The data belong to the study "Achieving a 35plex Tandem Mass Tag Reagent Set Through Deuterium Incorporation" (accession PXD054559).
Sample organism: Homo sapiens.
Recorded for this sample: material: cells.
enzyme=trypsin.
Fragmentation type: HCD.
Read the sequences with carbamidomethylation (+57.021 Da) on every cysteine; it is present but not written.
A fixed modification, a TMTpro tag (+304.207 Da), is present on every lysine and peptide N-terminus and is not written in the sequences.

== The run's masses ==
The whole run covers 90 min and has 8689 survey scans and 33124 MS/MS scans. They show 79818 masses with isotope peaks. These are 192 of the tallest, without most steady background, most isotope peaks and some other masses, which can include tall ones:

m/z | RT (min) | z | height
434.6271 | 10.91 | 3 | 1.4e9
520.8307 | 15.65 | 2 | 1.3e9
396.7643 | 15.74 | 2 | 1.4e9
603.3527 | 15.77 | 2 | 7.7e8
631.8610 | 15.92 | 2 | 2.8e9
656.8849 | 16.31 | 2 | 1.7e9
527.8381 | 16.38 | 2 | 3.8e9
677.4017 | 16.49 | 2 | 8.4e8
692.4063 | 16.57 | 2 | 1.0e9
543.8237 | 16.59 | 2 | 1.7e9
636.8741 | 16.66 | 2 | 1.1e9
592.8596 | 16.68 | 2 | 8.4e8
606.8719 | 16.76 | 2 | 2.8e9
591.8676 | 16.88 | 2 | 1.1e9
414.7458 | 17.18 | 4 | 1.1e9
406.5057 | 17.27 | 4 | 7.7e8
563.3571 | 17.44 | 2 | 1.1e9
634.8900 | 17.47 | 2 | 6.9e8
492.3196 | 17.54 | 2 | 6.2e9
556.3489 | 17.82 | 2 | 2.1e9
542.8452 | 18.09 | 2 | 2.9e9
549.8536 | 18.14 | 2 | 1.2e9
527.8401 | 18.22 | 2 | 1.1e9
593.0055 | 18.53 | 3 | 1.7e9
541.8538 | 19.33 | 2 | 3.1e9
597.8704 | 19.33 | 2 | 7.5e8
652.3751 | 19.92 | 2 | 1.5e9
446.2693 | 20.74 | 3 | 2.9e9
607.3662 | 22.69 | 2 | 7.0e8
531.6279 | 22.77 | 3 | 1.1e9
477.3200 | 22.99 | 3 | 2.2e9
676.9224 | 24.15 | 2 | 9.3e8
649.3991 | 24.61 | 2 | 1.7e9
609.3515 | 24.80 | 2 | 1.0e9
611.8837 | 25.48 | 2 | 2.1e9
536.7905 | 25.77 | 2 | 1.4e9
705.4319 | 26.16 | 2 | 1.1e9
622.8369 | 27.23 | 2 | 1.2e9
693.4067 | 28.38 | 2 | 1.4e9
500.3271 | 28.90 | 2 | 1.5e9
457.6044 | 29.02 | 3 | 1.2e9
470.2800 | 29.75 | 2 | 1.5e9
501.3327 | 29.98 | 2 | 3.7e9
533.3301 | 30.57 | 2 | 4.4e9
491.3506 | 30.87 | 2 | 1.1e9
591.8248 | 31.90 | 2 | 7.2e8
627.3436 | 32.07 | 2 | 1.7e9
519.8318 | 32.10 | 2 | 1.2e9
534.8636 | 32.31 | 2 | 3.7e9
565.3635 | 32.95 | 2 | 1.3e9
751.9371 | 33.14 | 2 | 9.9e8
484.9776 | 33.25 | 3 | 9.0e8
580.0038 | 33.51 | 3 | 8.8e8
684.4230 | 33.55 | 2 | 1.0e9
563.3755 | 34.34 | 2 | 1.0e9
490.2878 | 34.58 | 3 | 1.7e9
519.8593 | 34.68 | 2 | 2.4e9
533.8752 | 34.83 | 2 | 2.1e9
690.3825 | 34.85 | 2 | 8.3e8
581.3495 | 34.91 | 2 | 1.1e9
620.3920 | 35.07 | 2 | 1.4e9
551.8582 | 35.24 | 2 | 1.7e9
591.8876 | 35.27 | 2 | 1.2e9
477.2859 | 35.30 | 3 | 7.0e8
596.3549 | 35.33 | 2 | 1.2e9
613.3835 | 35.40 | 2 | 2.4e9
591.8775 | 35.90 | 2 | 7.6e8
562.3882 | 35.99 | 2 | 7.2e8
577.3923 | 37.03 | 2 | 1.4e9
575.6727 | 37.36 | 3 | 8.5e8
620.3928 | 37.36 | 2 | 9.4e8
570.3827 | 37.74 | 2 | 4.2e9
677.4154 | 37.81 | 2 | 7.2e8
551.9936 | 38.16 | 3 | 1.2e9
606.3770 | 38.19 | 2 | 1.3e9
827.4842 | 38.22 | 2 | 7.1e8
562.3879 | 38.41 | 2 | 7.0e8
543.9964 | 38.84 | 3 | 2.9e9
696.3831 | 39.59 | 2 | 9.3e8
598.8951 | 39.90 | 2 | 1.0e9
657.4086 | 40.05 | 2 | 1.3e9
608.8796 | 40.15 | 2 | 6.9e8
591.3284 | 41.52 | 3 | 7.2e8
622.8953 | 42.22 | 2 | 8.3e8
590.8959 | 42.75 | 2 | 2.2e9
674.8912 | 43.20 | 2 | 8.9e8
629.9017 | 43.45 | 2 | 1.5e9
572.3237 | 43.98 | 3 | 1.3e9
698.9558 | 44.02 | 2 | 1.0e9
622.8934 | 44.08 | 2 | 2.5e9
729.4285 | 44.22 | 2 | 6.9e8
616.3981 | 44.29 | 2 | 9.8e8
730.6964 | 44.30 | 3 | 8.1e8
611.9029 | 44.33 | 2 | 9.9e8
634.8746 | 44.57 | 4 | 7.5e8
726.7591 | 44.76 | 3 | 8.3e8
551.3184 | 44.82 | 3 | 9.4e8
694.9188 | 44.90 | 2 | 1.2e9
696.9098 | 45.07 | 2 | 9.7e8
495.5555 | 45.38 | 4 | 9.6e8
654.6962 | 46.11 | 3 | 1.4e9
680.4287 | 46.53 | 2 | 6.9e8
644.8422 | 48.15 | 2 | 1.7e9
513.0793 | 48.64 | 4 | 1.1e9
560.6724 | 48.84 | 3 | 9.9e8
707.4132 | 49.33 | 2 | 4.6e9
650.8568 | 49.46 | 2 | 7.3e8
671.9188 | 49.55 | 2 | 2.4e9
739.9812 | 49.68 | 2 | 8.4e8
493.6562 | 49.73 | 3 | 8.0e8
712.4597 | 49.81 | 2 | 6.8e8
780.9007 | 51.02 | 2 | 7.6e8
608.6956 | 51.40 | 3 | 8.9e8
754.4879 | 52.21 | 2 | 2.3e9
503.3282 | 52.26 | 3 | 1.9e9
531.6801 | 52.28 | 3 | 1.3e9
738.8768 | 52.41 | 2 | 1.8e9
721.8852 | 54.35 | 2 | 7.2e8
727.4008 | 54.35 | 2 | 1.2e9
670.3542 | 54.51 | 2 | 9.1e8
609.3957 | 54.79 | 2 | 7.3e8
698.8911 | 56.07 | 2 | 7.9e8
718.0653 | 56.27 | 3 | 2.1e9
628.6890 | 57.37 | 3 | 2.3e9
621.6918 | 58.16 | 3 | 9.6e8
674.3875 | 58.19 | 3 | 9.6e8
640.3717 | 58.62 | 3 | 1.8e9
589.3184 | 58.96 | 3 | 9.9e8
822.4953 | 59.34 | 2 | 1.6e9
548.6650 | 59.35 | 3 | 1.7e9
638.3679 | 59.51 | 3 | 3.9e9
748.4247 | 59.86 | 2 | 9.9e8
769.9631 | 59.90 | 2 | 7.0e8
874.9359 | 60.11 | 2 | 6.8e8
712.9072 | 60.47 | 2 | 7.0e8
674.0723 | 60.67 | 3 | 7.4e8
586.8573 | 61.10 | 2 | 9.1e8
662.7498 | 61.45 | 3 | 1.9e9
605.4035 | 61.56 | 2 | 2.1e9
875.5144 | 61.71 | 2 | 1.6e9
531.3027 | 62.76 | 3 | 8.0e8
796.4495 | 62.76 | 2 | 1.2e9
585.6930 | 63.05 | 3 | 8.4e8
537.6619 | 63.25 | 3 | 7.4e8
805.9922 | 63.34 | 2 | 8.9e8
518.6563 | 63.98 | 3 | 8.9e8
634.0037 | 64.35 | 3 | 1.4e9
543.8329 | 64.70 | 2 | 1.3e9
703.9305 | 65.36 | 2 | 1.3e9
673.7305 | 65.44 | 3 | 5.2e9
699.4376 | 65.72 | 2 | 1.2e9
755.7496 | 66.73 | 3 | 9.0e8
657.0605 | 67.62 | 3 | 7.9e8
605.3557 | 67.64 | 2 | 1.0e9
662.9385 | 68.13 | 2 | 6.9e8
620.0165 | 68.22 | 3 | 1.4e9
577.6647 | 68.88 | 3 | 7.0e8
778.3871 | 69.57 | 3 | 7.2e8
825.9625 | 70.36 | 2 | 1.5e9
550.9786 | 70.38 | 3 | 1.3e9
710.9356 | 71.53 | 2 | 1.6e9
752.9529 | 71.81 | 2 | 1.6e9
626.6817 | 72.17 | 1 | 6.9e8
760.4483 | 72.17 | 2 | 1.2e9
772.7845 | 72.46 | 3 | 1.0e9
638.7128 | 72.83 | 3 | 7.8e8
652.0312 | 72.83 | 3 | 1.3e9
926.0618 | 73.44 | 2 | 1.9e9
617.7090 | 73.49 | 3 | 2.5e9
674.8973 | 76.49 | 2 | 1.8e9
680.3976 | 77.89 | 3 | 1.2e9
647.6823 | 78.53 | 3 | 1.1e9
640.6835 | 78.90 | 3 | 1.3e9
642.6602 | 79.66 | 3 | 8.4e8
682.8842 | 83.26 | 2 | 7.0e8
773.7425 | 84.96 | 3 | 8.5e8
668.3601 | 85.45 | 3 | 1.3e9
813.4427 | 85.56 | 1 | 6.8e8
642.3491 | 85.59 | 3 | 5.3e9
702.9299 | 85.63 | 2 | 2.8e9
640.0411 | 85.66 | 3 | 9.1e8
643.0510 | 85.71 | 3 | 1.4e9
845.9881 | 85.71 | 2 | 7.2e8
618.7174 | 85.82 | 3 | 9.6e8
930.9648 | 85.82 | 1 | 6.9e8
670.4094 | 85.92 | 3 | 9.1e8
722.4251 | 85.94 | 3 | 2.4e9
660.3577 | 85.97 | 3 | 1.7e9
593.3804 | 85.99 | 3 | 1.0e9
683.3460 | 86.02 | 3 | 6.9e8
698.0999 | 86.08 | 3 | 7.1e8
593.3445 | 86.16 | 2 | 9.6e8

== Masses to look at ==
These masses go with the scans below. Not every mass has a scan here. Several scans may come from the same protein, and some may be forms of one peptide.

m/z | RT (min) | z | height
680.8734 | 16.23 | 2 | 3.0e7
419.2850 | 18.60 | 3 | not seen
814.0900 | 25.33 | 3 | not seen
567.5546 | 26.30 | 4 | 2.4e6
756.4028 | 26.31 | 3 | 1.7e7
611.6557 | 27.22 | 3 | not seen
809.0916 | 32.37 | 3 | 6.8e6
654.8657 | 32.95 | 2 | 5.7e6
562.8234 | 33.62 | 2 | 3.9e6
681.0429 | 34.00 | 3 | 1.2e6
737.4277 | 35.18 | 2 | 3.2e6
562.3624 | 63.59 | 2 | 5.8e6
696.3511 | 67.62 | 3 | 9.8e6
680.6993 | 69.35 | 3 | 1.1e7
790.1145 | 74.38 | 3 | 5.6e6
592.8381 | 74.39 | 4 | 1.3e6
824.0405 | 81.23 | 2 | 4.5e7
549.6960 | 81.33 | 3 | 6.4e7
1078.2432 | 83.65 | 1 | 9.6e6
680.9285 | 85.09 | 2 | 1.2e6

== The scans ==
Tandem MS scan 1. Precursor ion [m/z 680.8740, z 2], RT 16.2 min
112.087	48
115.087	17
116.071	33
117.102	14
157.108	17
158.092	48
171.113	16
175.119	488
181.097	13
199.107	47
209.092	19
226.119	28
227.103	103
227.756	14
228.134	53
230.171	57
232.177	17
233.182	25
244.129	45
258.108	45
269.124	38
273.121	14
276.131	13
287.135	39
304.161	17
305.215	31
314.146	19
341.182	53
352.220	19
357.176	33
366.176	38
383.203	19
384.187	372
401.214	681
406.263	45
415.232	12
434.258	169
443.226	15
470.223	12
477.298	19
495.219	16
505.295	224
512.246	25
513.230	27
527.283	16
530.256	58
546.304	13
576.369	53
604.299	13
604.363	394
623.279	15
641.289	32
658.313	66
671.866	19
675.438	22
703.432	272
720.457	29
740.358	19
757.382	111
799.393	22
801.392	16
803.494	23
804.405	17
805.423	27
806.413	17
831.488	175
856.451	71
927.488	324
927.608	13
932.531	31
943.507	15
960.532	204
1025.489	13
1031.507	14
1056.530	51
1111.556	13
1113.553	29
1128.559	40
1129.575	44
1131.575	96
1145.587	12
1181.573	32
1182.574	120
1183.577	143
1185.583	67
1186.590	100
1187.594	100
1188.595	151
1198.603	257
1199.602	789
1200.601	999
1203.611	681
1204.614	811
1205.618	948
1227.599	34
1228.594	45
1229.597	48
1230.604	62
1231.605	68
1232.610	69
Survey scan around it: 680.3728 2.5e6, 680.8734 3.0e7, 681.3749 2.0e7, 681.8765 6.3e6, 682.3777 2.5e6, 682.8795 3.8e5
Possible identities:
- EAVVQEPER: high
Protein: Probable ATP-dependent RNA helicase DDX27 (DDX27, Q96GQ7)
Interpreted peaks:
m/z 401.21: y3
m/z 175.12: y1
m/z 604.36: b3
m/z 384.19: y3-17
m/z 927.49: y8
m/z 703.43: b4
m/z 505.30: b2
m/z 960.53: b6
m/z 831.49: b5
m/z 434.26: b1
m/z 757.38: y6
m/z 856.45: y7
m/z 658.31: y5
m/z 530.26: y4
m/z 576.37: a3
m/z 112.09: Imm-R-17
m/z 158.09: y1-17
m/z 406.26: a1
m/z 287.14: y2-17
m/z 357.18: internal VQE
m/z 641.29: y5-17
m/z 305.22: whole tag
m/z 932.53: a6
m/z 513.23: y4-17
m/z 512.25: y4-18
m/z 803.49: a5
m/z 675.44: a4
m/z 740.36: y6-17
m/z 383.20: y3-18
m/z 671.87: precursor-18^2
m/z 477.30: a2
m/z 157.11: y1-18
m/z 304.16: y2
m/z 943.51: b6-17

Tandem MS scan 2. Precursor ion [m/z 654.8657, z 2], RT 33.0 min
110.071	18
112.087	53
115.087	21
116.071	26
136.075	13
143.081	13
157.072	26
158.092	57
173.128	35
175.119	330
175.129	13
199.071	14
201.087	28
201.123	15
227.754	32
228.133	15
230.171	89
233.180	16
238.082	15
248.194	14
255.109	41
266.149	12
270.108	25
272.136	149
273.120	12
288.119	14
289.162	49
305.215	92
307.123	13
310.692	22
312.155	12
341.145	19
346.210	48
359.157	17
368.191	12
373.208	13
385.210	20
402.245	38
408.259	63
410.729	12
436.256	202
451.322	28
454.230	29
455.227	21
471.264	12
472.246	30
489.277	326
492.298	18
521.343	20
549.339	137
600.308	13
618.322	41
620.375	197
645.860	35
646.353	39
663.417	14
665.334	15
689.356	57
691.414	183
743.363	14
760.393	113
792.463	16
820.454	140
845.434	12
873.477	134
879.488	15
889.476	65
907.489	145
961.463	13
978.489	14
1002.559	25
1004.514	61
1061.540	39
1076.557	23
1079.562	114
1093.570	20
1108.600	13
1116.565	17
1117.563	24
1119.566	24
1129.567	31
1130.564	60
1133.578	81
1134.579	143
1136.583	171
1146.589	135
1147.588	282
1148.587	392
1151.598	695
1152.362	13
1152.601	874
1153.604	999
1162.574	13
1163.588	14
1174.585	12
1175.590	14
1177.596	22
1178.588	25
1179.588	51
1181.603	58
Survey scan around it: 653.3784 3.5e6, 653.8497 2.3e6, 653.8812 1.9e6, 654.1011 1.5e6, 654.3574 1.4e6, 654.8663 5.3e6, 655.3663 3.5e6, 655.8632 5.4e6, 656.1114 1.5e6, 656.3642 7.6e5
Possible identities:
- MLAAESINR: high
Protein: Serine-protein kinase ATM (ATM, Q13315)
Interpreted peaks:
m/z 175.12: y1
m/z 489.28: y4
m/z 436.26: b1
m/z 620.38: b3
m/z 691.41: b4
m/z 272.14: y2-17
m/z 907.49: b6
m/z 820.45: b5
m/z 549.34: b2
m/z 873.48: y8
m/z 760.39: y7
m/z 305.22: whole tag
m/z 889.48: b6-18
m/z 408.26: a1
m/z 689.36: y6
m/z 158.09: y1-17
m/z 112.09: Imm-R-17
m/z 289.16: y2
m/z 618.32: y5
m/z 646.35: precursor-17^2
m/z 402.25: y3
m/z 645.86: precursor-18^2
m/z 472.25: y4-17
m/z 270.11: internal AES-18
m/z 1002.56: b7-18
m/z 521.34: a2
m/z 385.21: internal LAAE
m/z 359.16: internal AAES
m/z 792.46: a5
m/z 879.49: a6
m/z 743.36: y7-17
m/z 288.12: internal AES
m/z 663.42: a4
m/z 600.31: y5-18
m/z 471.26: y4-18

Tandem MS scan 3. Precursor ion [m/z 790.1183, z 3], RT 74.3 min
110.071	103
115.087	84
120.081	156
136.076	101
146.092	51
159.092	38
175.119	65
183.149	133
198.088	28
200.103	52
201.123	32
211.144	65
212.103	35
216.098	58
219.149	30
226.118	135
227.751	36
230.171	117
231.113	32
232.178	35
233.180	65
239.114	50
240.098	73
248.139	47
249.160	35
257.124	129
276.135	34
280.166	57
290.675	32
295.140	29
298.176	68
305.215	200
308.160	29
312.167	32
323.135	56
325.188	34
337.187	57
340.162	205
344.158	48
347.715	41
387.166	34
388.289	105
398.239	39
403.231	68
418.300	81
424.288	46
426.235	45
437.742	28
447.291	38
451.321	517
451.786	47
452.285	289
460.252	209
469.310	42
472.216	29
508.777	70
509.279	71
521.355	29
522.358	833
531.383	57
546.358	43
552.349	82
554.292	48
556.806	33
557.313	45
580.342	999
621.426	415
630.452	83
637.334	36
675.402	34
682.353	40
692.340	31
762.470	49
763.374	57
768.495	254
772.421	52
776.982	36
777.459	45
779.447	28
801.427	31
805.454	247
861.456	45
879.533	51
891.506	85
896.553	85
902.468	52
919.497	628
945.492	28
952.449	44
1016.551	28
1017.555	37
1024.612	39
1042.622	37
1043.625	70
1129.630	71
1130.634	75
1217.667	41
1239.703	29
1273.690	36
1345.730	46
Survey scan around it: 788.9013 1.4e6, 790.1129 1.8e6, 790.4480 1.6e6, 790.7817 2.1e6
Possible identities:
- FQPQNPLSGAQQFVAK: high
Protein: Transcriptional adapter 1 (TADA1, Q96BN2)
Interpreted peaks:
m/z 580.34: b2
m/z 522.36: y2
m/z 919.50: b5
m/z 451.32: y1
m/z 621.43: y3
m/z 452.29: b1
m/z 768.50: y4
m/z 805.45: b4
m/z 340.16: internal PQN
m/z 305.22: whole tag
m/z 120.08: Imm-F
m/z 226.12: internal QP
m/z 183.15: internal PL-28
m/z 257.12: internal QQ
m/z 896.55: y5
m/z 891.51: a5
m/z 552.35: a2
m/z 1130.63: b7 isotope
m/z 1129.63: b7
m/z 298.18: internal PLS
m/z 211.14: internal PL
m/z 216.10: internal SGA
m/z 280.17: internal PLS-18
m/z 902.47: b5-17
m/z 200.10: internal AQ
m/z 879.53: y5-17
m/z 344.16: internal SGAQ
m/z 554.29: internal PLSGAQ
m/z 248.14: internal QF-28
m/z 424.29: a1
m/z 426.24: internal PLSGA
m/z 777.46: a4
m/z 1024.61: y6
m/z 1273.69: b9
m/z 637.33: internal PQNPLS
m/z 212.10: internal NP
m/z 325.19: internal NPL
m/z 276.14: internal QF
m/z 201.12: internal LS
m/z 1239.70: y9
m/z 1016.55: b6
m/z 198.09: internal SGA-18

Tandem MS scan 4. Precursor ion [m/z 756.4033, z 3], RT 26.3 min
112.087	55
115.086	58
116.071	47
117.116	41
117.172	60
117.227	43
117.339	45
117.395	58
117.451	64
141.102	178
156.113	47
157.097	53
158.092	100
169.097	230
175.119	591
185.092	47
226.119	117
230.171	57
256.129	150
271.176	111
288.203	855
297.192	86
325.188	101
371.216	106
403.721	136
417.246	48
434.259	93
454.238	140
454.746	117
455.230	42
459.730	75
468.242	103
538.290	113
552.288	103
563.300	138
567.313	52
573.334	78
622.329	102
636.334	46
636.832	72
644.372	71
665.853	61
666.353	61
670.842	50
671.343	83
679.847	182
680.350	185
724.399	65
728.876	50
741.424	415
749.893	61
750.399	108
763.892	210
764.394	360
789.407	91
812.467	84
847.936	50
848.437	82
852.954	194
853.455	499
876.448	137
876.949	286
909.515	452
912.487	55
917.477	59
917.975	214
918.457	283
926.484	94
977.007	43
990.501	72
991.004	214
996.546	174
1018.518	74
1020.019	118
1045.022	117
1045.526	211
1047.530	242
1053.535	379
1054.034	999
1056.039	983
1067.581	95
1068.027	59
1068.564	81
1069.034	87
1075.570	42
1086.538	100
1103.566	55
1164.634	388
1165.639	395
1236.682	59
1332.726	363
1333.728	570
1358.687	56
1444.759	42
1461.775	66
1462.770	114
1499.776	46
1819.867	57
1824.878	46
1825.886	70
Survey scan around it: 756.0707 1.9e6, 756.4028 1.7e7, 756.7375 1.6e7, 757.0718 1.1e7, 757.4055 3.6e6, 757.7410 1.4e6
Possible identities:
- EESREPAPASPAPAGVEIR: high
Protein: Isoform LCRMP-4 of Dihydropyrimidinase-related protein 3 (DPYSL3, Q14195-2)
Interpreted peaks:
m/z 288.20: y2
m/z 175.12: y1
m/z 1333.73: y14 isotope
m/z 909.52: y9
m/z 741.42: y7
m/z 1165.64: y12 isotope
m/z 1164.63: y12
m/z 1332.73: y14
m/z 764.39: b12^2 isotope
m/z 876.95: b15^2 isotope
m/z 918.46: b5-17
m/z 169.10: internal PA
m/z 763.89: b12^2
m/z 852.95: y17^2
m/z 680.35: b10^2 isotope
m/z 679.85: b10^2
m/z 141.10: internal PA-28
m/z 996.55: y10
m/z 256.13: internal PAS
m/z 454.24: internal REPA
m/z 563.30: b2
m/z 876.45: b15^2
m/z 403.72: b4^2
m/z 226.12: internal PAG
m/z 1462.77: y15 isotope
m/z 271.18: y2-17
m/z 750.40: precursor-18^3
m/z 371.22: y7^2
m/z 468.24: b5^2
m/z 552.29: b7^2
m/z 325.19: internal PAGV
m/z 158.09: y1-17
m/z 1086.54: b7-17
m/z 1067.58: y11
m/z 434.26: b1
m/z 789.41: b4-17
m/z 812.47: y8
m/z 848.44: b14^2 isotope
m/z 573.33: y5
m/z 459.73: b5-17^2
m/z 990.50: b17^2
m/z 644.37: y6
m/z 1461.78: y15
m/z 724.40: y7-17
m/z 917.48: y18^2
m/z 1358.69: b10
m/z 112.09: Imm-R-17
m/z 1103.57: b7
m/z 157.10: internal GV
m/z 567.31: internal PAGVEI
m/z 670.84: b10-18^2
m/z 847.94: b14^2
m/z 417.25: y3
m/z 185.09: internal SP
m/z 636.33: b9^2
m/z 1075.57: a7
m/z 1444.76: y15-17

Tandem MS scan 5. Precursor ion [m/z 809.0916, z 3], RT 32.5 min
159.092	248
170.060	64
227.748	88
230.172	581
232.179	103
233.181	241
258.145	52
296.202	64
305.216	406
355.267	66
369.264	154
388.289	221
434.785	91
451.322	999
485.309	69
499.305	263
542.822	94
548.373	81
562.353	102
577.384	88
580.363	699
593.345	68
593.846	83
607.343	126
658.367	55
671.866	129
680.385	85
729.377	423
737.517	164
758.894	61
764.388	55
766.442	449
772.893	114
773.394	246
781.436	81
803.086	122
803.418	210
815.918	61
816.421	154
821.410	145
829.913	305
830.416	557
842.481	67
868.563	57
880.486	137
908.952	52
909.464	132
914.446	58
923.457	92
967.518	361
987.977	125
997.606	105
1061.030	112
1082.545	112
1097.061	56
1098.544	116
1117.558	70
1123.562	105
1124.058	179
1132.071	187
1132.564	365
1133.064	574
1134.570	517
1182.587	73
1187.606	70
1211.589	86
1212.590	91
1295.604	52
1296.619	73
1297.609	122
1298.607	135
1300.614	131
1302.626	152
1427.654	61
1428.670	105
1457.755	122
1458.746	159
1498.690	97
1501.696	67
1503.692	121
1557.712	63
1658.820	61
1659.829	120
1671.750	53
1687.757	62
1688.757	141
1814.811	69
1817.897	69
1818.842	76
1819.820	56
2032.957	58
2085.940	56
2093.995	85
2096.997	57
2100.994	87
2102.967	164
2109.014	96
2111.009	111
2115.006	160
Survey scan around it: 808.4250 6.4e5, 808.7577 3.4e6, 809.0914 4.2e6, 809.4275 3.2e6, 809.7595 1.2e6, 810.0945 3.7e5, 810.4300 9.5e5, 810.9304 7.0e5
Possible identities:
- KMESEEDSNWEK selected as M+1: high
Protein: Golgi phosphoprotein 3-like (GOLPH3L, Q9H4A5)
Interpreted peaks:
m/z 451.32: y1
m/z 580.36: y2
m/z 830.42: b9^2 isotope
m/z 766.44: y3
m/z 729.38: b7^2
m/z 305.22: whole tag
m/z 967.52: y5
m/z 829.91: b9^2
m/z 499.31: b3^2
m/z 159.09: Imm-W
m/z 773.39: b8^2 isotope
m/z 803.42: precursor-17^3 isotope
m/z 737.52: b1
m/z 369.26: b1^2
m/z 821.41: b9-17^2
m/z 1688.76: y11 isotope
m/z 880.49: y4
m/z 671.87: b6^2
m/z 607.34: b5^2
m/z 803.09: precursor-17^3
m/z 1457.76: b7
m/z 1659.83: b9 isotope
m/z 772.89: b8^2
m/z 1082.55: y6
m/z 997.61: b3
m/z 562.35: y2-18
m/z 542.82: b4^2
m/z 434.79: b2^2
m/z 1212.59: y7 isotope
m/z 1211.59: y7
m/z 1687.76: y11
m/z 1427.65: y9
m/z 1658.82: b9
m/z 914.45: b10-17^2
m/z 868.56: b2
m/z 764.39: b8-17^2

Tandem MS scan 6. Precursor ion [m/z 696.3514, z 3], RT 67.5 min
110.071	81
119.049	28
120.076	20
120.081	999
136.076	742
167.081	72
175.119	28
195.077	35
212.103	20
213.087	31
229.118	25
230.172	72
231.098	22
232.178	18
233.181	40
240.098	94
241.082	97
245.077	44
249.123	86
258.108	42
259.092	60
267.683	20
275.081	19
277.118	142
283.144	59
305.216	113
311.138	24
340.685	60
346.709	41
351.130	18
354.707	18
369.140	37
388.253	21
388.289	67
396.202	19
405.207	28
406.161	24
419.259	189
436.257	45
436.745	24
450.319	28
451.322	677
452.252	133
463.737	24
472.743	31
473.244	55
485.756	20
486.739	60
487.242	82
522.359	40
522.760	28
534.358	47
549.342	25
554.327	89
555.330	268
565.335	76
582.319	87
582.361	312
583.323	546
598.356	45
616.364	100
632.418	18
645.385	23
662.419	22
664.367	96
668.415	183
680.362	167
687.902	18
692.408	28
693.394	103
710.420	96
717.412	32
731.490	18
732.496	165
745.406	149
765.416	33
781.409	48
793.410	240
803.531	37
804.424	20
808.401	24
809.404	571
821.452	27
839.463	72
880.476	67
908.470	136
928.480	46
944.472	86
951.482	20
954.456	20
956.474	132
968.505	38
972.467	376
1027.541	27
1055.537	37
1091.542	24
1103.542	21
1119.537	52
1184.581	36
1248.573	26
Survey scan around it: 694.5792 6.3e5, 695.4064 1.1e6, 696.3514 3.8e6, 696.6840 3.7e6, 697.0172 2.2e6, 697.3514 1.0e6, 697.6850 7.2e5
Possible identities:
- M[Oxidation]LDEYFEEQMK: high
Protein: Probable ATP-dependent RNA helicase DDX27 (DDX27, Q96GQ7)
Interpreted peaks:
m/z 120.08: Imm-F
m/z 136.08: Imm-Y
m/z 451.32: y1
m/z 809.40: b4
m/z 972.47: b5
m/z 582.36: y2
m/z 680.36: b3
m/z 745.41: b4-64
m/z 277.12: internal FE
m/z 908.47: b5-64
m/z 452.25: b1
m/z 305.22: whole tag
m/z 693.39: y3-17
m/z 616.36: b3-64
m/z 241.08: internal EE-18
m/z 710.42: y3
m/z 240.10: internal EQ-18
m/z 944.47: a5
m/z 249.12: internal FE-28
m/z 565.34: b2
m/z 839.46: y4
m/z 259.09: internal EE
m/z 283.14: internal YF-28
m/z 1119.54: b6
m/z 781.41: a4
m/z 245.08: internal DE
m/z 258.11: internal EQ
m/z 968.51: y5
m/z 1055.54: b6-64
m/z 1184.58: b7-64
m/z 692.41: y3-18
m/z 821.45: y4-18
m/z 1248.57: b7
m/z 229.12: internal LD
m/z 1091.54: a6
m/z 311.14: internal YF
m/z 406.16: internal FEE
m/z 231.10: internal EE-28
m/z 954.46: b5-18
m/z 951.48: y5-17

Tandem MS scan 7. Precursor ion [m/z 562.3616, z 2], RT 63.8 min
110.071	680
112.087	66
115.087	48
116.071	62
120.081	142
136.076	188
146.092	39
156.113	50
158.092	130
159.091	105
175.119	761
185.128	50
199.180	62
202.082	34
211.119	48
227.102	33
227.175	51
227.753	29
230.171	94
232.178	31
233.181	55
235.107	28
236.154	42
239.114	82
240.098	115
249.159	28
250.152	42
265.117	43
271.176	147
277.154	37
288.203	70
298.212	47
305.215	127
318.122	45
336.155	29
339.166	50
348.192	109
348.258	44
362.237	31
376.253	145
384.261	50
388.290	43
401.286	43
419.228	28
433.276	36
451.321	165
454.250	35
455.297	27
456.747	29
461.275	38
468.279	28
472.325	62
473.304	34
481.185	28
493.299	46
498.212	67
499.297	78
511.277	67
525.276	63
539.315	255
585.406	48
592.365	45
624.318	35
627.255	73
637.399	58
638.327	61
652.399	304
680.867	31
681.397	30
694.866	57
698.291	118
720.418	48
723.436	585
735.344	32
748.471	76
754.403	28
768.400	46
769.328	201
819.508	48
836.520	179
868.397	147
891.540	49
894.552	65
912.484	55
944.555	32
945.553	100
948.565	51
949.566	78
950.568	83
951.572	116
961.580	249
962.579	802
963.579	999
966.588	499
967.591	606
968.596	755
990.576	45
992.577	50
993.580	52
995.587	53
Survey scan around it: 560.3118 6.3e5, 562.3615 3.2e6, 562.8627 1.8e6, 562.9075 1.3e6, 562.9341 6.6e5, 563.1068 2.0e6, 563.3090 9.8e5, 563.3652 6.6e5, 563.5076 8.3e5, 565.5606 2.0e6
Possible identities:
- AYLALLR: high
Protein: RNA pseudouridylate synthase domain-containing protein 1 (RPUSD1, Q9UJJ7)
Interpreted peaks:
m/z 175.12: y1
m/z 723.44: b4
m/z 652.40: b3
m/z 539.32: b2
m/z 136.08: Imm-Y
m/z 836.52: b5
m/z 271.18: y2-17
m/z 376.25: b1
m/z 158.09: y1-17
m/z 305.22: whole tag
m/z 348.19: internal YLA
m/z 748.47: y6
m/z 288.20: y2
m/z 112.09: Imm-R-17
m/z 472.33: y4
m/z 384.26: y3-17
m/z 585.41: y5
m/z 298.21: internal LAL
m/z 348.26: a1
m/z 401.29: y3
m/z 461.28: internal YLAL
m/z 455.30: y4-17

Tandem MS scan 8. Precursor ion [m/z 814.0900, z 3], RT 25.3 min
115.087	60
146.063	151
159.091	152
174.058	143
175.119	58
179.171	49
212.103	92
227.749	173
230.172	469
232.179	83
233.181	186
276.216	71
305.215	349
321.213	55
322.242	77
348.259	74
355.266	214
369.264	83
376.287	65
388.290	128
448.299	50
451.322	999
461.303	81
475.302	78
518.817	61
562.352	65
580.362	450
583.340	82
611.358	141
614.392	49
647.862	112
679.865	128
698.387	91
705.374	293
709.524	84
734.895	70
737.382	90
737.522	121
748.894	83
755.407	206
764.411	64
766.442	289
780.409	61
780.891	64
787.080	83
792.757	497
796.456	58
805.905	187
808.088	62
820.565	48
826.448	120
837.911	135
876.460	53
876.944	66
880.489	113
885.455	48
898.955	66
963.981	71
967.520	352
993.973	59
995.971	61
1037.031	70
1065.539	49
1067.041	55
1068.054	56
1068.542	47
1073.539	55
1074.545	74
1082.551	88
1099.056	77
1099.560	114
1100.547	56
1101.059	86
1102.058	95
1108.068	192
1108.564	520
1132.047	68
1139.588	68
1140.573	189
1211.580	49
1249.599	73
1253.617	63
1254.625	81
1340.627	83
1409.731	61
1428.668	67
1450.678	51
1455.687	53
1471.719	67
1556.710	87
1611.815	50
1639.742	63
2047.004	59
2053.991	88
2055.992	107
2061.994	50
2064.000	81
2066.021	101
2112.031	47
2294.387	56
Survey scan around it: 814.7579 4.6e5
Possible identities:
- KM[Oxidation]ESEEDSNWEK: high
Protein: Golgi phosphoprotein 3-like (GOLPH3L, Q9H4A5)
Interpreted peaks:
m/z 451.32: y1
m/z 792.76: precursor-64^3
m/z 580.36: y2
m/z 967.52: y5
m/z 305.22: whole tag
m/z 766.44: y3
m/z 159.09: Imm-W
m/z 837.91: b9^2
m/z 679.87: b6^2
m/z 737.52: b1
m/z 880.49: y4
m/z 737.38: b7^2
m/z 1082.55: y6
m/z 1556.71: y10
m/z 709.52: a1
m/z 1340.63: y8
m/z 369.26: b1^2
m/z 562.35: y2-18
m/z 780.89: b8^2
m/z 1639.74: y11-64
m/z 808.09: precursor-18^3
m/z 1211.58: y7

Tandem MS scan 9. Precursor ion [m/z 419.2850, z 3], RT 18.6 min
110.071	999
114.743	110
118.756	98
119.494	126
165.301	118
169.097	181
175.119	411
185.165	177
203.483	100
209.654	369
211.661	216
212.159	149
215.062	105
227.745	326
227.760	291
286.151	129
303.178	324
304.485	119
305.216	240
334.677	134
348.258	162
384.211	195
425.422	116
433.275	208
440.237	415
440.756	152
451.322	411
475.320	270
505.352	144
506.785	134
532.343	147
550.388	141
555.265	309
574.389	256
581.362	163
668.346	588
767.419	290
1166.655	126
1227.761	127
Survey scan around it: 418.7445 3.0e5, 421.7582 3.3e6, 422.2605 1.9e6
Possible identities: no peptide assigned

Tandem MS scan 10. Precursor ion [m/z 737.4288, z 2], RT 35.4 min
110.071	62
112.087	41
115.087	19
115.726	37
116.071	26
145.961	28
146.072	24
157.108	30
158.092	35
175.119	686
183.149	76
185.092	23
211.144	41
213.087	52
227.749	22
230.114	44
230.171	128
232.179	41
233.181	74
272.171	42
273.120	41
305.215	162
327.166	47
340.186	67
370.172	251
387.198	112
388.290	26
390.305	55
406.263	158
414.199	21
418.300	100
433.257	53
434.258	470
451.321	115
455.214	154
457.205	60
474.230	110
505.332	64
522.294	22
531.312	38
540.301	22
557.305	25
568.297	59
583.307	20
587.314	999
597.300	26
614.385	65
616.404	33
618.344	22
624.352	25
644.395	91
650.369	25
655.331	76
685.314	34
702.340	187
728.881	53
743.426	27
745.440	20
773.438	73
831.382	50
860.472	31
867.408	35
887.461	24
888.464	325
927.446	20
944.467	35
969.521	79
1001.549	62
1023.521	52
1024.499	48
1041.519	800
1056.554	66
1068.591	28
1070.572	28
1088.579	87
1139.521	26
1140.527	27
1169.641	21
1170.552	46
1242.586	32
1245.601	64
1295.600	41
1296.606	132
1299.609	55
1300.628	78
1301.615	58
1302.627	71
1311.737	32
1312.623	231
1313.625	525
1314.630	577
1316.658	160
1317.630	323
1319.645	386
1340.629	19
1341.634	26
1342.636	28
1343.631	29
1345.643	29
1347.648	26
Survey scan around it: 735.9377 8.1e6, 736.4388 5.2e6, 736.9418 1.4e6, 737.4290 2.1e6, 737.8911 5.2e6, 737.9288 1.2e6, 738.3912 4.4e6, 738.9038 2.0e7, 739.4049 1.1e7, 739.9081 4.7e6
Possible identities:
- ISPEEYK: fairly high
Protein: Spatacsin (SPG11, Q96JI7)
Interpreted peaks:
m/z 305.22: whole tag
m/z 451.32: y1
m/z 418.30: b1
m/z 969.52: y5
m/z 1056.55: y6
m/z 614.39: y2
m/z 505.33: b2
m/z 390.31: a1
m/z 860.47: b5
m/z 743.43: y3
Likely interfering peptide: EPIEDLSPDR (2+), giving y1 175.12, y3 387.20, y4 474.23, b2 531.31, y5 587.31, b3 644.40, y6 702.34, b4 773.44, y7 831.38, b5 888.46, y8 944.47, b6 1001.55, y9 1041.52, b7 1088.58

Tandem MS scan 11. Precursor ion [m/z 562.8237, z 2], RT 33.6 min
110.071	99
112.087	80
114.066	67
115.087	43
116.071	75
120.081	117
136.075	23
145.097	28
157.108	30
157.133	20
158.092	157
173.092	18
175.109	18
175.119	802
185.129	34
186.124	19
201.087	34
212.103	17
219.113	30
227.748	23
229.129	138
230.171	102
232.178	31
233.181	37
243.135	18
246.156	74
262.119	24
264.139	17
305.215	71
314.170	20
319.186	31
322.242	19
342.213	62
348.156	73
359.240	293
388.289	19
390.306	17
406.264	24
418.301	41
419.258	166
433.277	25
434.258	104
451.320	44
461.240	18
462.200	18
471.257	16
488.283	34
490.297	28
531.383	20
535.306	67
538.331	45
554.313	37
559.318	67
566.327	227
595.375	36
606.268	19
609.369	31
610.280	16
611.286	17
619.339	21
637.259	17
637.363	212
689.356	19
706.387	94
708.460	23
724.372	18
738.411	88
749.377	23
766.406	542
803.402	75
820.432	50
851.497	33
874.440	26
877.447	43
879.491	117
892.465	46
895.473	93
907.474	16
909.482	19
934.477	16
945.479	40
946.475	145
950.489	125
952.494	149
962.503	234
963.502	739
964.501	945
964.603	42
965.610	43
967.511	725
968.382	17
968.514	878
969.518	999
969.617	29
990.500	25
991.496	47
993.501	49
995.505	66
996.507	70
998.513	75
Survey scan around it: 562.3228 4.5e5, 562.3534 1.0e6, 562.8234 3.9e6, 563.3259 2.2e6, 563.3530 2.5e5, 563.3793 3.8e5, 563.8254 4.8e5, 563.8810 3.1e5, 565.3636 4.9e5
Possible identities:
- NFAELAR: high
Protein: Peptidyl-prolyl cis-trans isomerase-like 1 (PPIL1, Q9Y3C6)
Interpreted peaks:
m/z 175.12: y1
m/z 766.41: b4
m/z 359.24: y3
m/z 566.33: b2
m/z 637.36: b3
m/z 419.26: b1
m/z 158.09: y1-17
m/z 229.13: y2-17
m/z 879.49: b5
m/z 120.08: Imm-F
m/z 706.39: y6
m/z 738.41: a4
m/z 112.09: Imm-R-17
m/z 246.16: y2
m/z 348.16: internal FAE
m/z 305.22: whole tag
m/z 559.32: y5
m/z 342.21: y3-17
m/z 538.33: a2
m/z 554.31: precursor-17^2
m/z 488.28: y4
m/z 851.50: a5
m/z 609.37: a3
m/z 157.11: y1-18
m/z 749.38: b4-17
m/z 314.17: internal AEL
m/z 689.36: y6-17
m/z 461.24: internal FAEL
m/z 471.26: y4-17

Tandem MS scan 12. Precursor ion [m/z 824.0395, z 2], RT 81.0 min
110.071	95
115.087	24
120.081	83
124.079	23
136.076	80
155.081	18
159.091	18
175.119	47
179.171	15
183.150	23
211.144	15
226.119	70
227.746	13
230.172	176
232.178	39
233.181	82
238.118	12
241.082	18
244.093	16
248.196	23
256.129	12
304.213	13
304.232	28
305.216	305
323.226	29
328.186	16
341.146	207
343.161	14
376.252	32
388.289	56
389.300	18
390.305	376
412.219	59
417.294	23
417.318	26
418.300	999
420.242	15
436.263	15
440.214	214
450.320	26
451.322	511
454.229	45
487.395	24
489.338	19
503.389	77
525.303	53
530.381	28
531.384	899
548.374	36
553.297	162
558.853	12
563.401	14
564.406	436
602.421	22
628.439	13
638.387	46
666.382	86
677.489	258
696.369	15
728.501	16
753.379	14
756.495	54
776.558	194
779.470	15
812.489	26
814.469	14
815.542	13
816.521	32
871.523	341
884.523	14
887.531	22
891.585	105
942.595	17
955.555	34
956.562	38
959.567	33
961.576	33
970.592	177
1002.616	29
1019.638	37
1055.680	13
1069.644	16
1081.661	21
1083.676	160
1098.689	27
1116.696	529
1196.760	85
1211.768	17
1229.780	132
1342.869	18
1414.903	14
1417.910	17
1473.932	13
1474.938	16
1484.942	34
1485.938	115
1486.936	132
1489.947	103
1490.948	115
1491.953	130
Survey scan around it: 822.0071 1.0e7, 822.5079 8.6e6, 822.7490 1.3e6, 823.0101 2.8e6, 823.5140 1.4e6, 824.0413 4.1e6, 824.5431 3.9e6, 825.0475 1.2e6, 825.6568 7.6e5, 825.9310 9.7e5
Possible identities:
- ILPQDVILK: high
Protein: Probable ATP-dependent RNA helicase DDX27 (DDX27, Q96GQ7)
Interpreted peaks:
m/z 418.30: b1
m/z 531.38: b2
m/z 1116.70: y7
m/z 451.32: y1
m/z 564.41: y2
m/z 390.31: a1
m/z 871.52: b5
m/z 305.22: whole tag
m/z 677.49: y3
m/z 440.21: internal PQDV
m/z 341.15: internal PQD
m/z 776.56: y4
m/z 970.59: b6
m/z 553.30: internal PQDVI
m/z 1083.68: b7
m/z 1229.78: y8
m/z 891.59: y5
m/z 666.38: internal PQDVIL
m/z 1196.76: b8
m/z 503.39: a2
m/z 226.12: internal PQ
m/z 756.50: b4
m/z 454.23: internal LPQD
m/z 1019.64: y6
m/z 1002.62: y6-17
m/z 1098.69: y7-18
m/z 183.15: internal LP-28
m/z 1211.77: y8-18
m/z 942.60: a6
m/z 328.19: internal DVI
m/z 728.50: a4
m/z 244.09: internal QD
m/z 211.14: internal LP
m/z 343.16: internal QDV
m/z 628.44: b3
m/z 1055.68: a7
m/z 558.85: y7^2

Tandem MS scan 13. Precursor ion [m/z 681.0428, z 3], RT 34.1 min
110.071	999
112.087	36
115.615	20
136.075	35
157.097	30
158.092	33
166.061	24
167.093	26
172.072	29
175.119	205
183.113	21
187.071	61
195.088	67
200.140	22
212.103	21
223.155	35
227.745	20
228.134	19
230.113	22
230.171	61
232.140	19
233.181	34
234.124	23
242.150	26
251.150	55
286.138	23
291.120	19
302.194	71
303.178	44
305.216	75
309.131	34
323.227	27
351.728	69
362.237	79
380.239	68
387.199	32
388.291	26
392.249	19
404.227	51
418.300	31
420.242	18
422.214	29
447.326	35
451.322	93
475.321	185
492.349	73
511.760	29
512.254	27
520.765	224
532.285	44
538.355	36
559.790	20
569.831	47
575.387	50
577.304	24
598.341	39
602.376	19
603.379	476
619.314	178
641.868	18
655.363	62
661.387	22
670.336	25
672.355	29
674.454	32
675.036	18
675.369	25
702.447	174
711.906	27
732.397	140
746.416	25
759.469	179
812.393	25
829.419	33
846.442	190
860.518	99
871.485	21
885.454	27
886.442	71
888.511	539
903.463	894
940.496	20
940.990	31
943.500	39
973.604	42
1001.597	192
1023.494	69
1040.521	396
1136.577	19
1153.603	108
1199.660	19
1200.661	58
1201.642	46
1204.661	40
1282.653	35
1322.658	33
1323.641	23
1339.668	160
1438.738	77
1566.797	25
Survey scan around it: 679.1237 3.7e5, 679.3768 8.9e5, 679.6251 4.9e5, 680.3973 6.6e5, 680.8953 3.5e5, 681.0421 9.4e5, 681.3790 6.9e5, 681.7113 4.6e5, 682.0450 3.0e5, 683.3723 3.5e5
Possible identities:
- GLQVGELHGNLSQTQR: high
Protein: Probable ATP-dependent RNA helicase DDX27 (DDX27, Q96GQ7)
Interpreted peaks:
m/z 110.07: Imm-H
m/z 903.46: y8
m/z 888.51: b6
m/z 603.38: b3
m/z 1040.52: y9
m/z 520.77: y9^2
m/z 175.12: y1
m/z 1001.60: b7
m/z 846.44: y7
m/z 475.32: b2
m/z 759.47: b5
m/z 619.31: y5
m/z 702.45: b4
m/z 1339.67: y12
m/z 732.40: y6
m/z 1153.60: y10
m/z 860.52: a6
m/z 362.24: b1
m/z 1438.74: y13
m/z 305.22: whole tag
m/z 886.44: y8-17
m/z 1023.49: y9-17
m/z 195.09: internal HG
m/z 655.36: b10^2
m/z 187.07: internal GE
m/z 251.15: internal LH
m/z 404.23: y3
m/z 575.39: a3
m/z 569.83: b8^2
m/z 303.18: y2
m/z 532.29: y4
m/z 973.60: a7
m/z 598.34: b9^2
m/z 112.09: Imm-R-17
m/z 223.16: internal LH-28
m/z 447.33: a2
m/z 1282.65: y11
m/z 309.13: internal HGN
m/z 1322.66: y12-17
m/z 158.09: y1-17
m/z 829.42: y7-17
m/z 387.20: y3-17
m/z 674.45: a4
m/z 157.10: internal VG
m/z 422.21: internal LHGN
m/z 511.76: y9-18^2
m/z 172.07: internal GN
m/z 711.91: b11^2
m/z 512.25: y9-17^2
m/z 885.45: y8-18
m/z 242.15: internal LQ
m/z 167.09: internal HG-28
m/z 675.37: precursor-17^3
m/z 746.42: b12-18^2
m/z 1566.80: y14
m/z 670.34: y12^2
m/z 577.30: y10^2
m/z 286.14: internal VGE
m/z 200.14: internal QV-28
m/z 230.11: internal QT
m/z 212.10: internal QT-18
m/z 871.49: b6-17
m/z 228.13: internal QV
m/z 1136.58: y10-17
m/z 675.04: precursor-18^3

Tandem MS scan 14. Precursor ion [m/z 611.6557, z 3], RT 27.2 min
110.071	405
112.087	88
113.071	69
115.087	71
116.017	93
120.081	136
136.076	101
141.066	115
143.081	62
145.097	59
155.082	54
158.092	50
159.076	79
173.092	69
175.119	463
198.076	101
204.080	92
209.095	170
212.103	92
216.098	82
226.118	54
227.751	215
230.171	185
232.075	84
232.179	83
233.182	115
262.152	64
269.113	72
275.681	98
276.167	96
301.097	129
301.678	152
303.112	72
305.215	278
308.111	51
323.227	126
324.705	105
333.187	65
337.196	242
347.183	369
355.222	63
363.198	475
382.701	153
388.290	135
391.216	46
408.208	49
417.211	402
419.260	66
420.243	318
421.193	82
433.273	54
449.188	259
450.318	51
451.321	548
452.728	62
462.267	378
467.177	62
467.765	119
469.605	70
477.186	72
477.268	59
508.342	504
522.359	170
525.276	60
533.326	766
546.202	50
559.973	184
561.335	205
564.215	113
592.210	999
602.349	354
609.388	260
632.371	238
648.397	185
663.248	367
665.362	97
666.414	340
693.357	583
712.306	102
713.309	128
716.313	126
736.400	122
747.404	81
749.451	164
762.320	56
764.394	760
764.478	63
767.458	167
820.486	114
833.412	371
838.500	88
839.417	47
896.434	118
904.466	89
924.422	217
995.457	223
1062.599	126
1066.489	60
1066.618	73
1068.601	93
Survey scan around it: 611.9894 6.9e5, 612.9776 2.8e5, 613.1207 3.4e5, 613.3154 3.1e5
Possible identities:
- DICACAATGTGK: high
Protein: Probable ATP-dependent RNA helicase DDX27 (DDX27, Q96GQ7)
Interpreted peaks:
m/z 533.33: b2
m/z 764.39: b4
m/z 693.36: b3
m/z 451.32: y1
m/z 508.34: y2
m/z 666.41: y4
m/z 420.24: b1
m/z 305.22: whole tag
m/z 609.39: y3
m/z 995.46: b6
m/z 924.42: b5
m/z 648.40: y4-18
m/z 767.46: y5
m/z 749.45: y5-18
m/z 736.40: a4
m/z 896.43: a5
m/z 820.49: y6-18
m/z 324.71: y4-18^2
m/z 665.36: a3
m/z 838.50: y6
m/z 216.10: internal GTG
m/z 303.11: internal ACA
m/z 1066.49: b7

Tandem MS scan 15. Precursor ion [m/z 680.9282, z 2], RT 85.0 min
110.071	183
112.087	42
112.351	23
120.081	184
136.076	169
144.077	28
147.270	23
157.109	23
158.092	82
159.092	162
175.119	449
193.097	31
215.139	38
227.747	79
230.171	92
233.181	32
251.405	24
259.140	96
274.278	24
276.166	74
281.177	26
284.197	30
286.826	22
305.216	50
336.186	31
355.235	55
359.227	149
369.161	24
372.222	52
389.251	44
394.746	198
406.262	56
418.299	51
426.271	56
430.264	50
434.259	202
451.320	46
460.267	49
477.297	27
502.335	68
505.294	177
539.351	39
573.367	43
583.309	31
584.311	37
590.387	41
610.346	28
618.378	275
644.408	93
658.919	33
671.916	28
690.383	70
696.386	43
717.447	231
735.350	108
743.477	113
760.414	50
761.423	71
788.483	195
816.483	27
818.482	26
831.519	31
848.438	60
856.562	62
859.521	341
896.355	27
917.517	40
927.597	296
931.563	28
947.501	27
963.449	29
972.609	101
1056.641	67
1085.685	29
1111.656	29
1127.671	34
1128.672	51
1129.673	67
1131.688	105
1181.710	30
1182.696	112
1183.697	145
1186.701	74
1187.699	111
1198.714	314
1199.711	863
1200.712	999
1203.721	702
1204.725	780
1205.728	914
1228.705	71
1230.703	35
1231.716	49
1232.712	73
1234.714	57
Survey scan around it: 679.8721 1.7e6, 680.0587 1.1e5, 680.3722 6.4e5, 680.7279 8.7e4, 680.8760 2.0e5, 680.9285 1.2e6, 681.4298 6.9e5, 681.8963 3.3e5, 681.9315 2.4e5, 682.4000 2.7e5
Possible identities:
- EAIVAALLTR: high
Protein: Probable ATP-dependent RNA helicase DDX27 (DDX27, Q96GQ7)
Interpreted peaks:
m/z 175.12: y1
m/z 859.52: b6
m/z 927.60: y9
m/z 618.38: b3
m/z 717.45: b4
m/z 434.26: b1
m/z 788.48: b5
m/z 505.29: b2
m/z 743.48: y7
m/z 972.61: b7
m/z 259.14: y2-17
m/z 644.41: y6
m/z 158.09: y1-17
m/z 276.17: y2
m/z 502.34: y4
m/z 856.56: y8
m/z 406.26: a1
m/z 355.24: internal AIVA
m/z 372.22: y3-17
m/z 305.22: whole tag
m/z 389.25: y3
m/z 573.37: y5
m/z 112.09: Imm-R-17
m/z 590.39: a3
m/z 284.20: internal AIV
m/z 1085.69: b8
m/z 671.92: precursor-18^2
m/z 477.30: a2
m/z 157.11: y1-18

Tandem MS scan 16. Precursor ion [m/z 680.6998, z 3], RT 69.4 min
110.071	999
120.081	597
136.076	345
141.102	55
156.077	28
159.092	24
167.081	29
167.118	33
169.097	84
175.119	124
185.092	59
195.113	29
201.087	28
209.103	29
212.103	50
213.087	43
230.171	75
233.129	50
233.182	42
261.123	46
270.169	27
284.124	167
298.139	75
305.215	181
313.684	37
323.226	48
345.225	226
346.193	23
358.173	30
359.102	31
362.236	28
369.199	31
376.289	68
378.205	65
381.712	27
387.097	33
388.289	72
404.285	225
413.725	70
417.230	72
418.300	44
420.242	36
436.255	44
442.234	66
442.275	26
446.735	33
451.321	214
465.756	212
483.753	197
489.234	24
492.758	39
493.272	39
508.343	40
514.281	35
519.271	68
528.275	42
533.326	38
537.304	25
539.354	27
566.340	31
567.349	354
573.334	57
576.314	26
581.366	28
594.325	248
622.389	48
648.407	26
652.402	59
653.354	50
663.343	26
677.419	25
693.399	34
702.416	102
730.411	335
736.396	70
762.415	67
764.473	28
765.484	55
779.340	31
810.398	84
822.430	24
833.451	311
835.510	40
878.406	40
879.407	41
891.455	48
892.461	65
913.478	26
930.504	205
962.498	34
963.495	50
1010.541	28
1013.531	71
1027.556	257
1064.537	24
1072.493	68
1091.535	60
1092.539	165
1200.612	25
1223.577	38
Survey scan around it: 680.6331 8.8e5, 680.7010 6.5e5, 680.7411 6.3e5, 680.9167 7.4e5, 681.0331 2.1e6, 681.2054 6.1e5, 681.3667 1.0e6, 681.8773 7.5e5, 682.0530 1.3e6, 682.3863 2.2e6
Possible identities:
- VYYPADPPPYIDGIR: high
Protein: Calpain-7 (CAPN7, Q9Y6W3)
Interpreted peaks:
m/z 567.35: b2
m/z 136.08: Imm-Y
m/z 730.41: b3
m/z 833.45: y7
m/z 1027.56: y9
m/z 345.23: y3
m/z 404.29: b1
m/z 465.76: y8^2
m/z 930.50: y8
m/z 305.22: whole tag
m/z 284.12: internal PAD
m/z 175.12: y1
m/z 702.42: a3
m/z 810.40: y14-17^2
m/z 417.23: y7^2
m/z 1013.53: b6
m/z 736.40: y6
m/z 376.29: a1
m/z 573.33: y5
m/z 514.28: y9^2
m/z 539.35: a2
m/z 913.48: y8-17
m/z 489.23: internal PYID

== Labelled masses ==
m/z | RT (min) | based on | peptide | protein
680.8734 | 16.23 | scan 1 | EAVVQEPER | DDX27
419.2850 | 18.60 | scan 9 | not assigned | -
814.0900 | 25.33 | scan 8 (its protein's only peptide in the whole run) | KM[Oxidation]ESEEDSNWEK | GOLPH3L (rests on one peptide)
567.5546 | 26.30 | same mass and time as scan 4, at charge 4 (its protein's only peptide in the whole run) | EESREPAPASPAPAGVEIR | DPYSL3 (rests on one peptide)
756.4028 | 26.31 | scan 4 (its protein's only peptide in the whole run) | EESREPAPASPAPAGVEIR | DPYSL3 (rests on one peptide)
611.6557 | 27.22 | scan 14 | DICACAATGTGK | DDX27
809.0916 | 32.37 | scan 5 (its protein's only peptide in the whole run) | KMESEEDSNWEK selected as M+1 | GOLPH3L (rests on one peptide)
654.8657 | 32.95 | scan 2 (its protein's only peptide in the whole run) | MLAAESINR | ATM (rests on one peptide)
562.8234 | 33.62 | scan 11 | NFAELAR | PPIL1
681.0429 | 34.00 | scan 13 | GLQVGELHGNLSQTQR | DDX27
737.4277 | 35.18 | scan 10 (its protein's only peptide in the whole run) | ISPEEYK | SPG11 (rests on one peptide)
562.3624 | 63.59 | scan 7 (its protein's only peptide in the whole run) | AYLALLR | RPUSD1 (rests on one peptide)
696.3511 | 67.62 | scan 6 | M[Oxidation]LDEYFEEQMK | DDX27
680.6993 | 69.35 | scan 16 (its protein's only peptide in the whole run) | VYYPADPPPYIDGIR | CAPN7 (rests on one peptide)
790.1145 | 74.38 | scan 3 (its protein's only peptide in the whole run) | FQPQNPLSGAQQFVAK | TADA1 (rests on one peptide)
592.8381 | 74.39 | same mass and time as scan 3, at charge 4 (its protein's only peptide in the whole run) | FQPQNPLSGAQQFVAK | TADA1 (rests on one peptide)
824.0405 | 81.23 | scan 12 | ILPQDVILK | DDX27
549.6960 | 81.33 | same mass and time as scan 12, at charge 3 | ILPQDVILK | DDX27
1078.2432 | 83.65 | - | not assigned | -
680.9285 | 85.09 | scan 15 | EAIVAALLTR | DDX27

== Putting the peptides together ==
- Scans 1, 6, 12, 13, 14 and 15: 6 peptides of Probable ATP-dependent RNA helicase DDX27 (DDX27, Q96GQ7). These scans cover residues 226-237, 345-355, 420-429, 456-471, 559-567 and 611-619 of its 765 residues.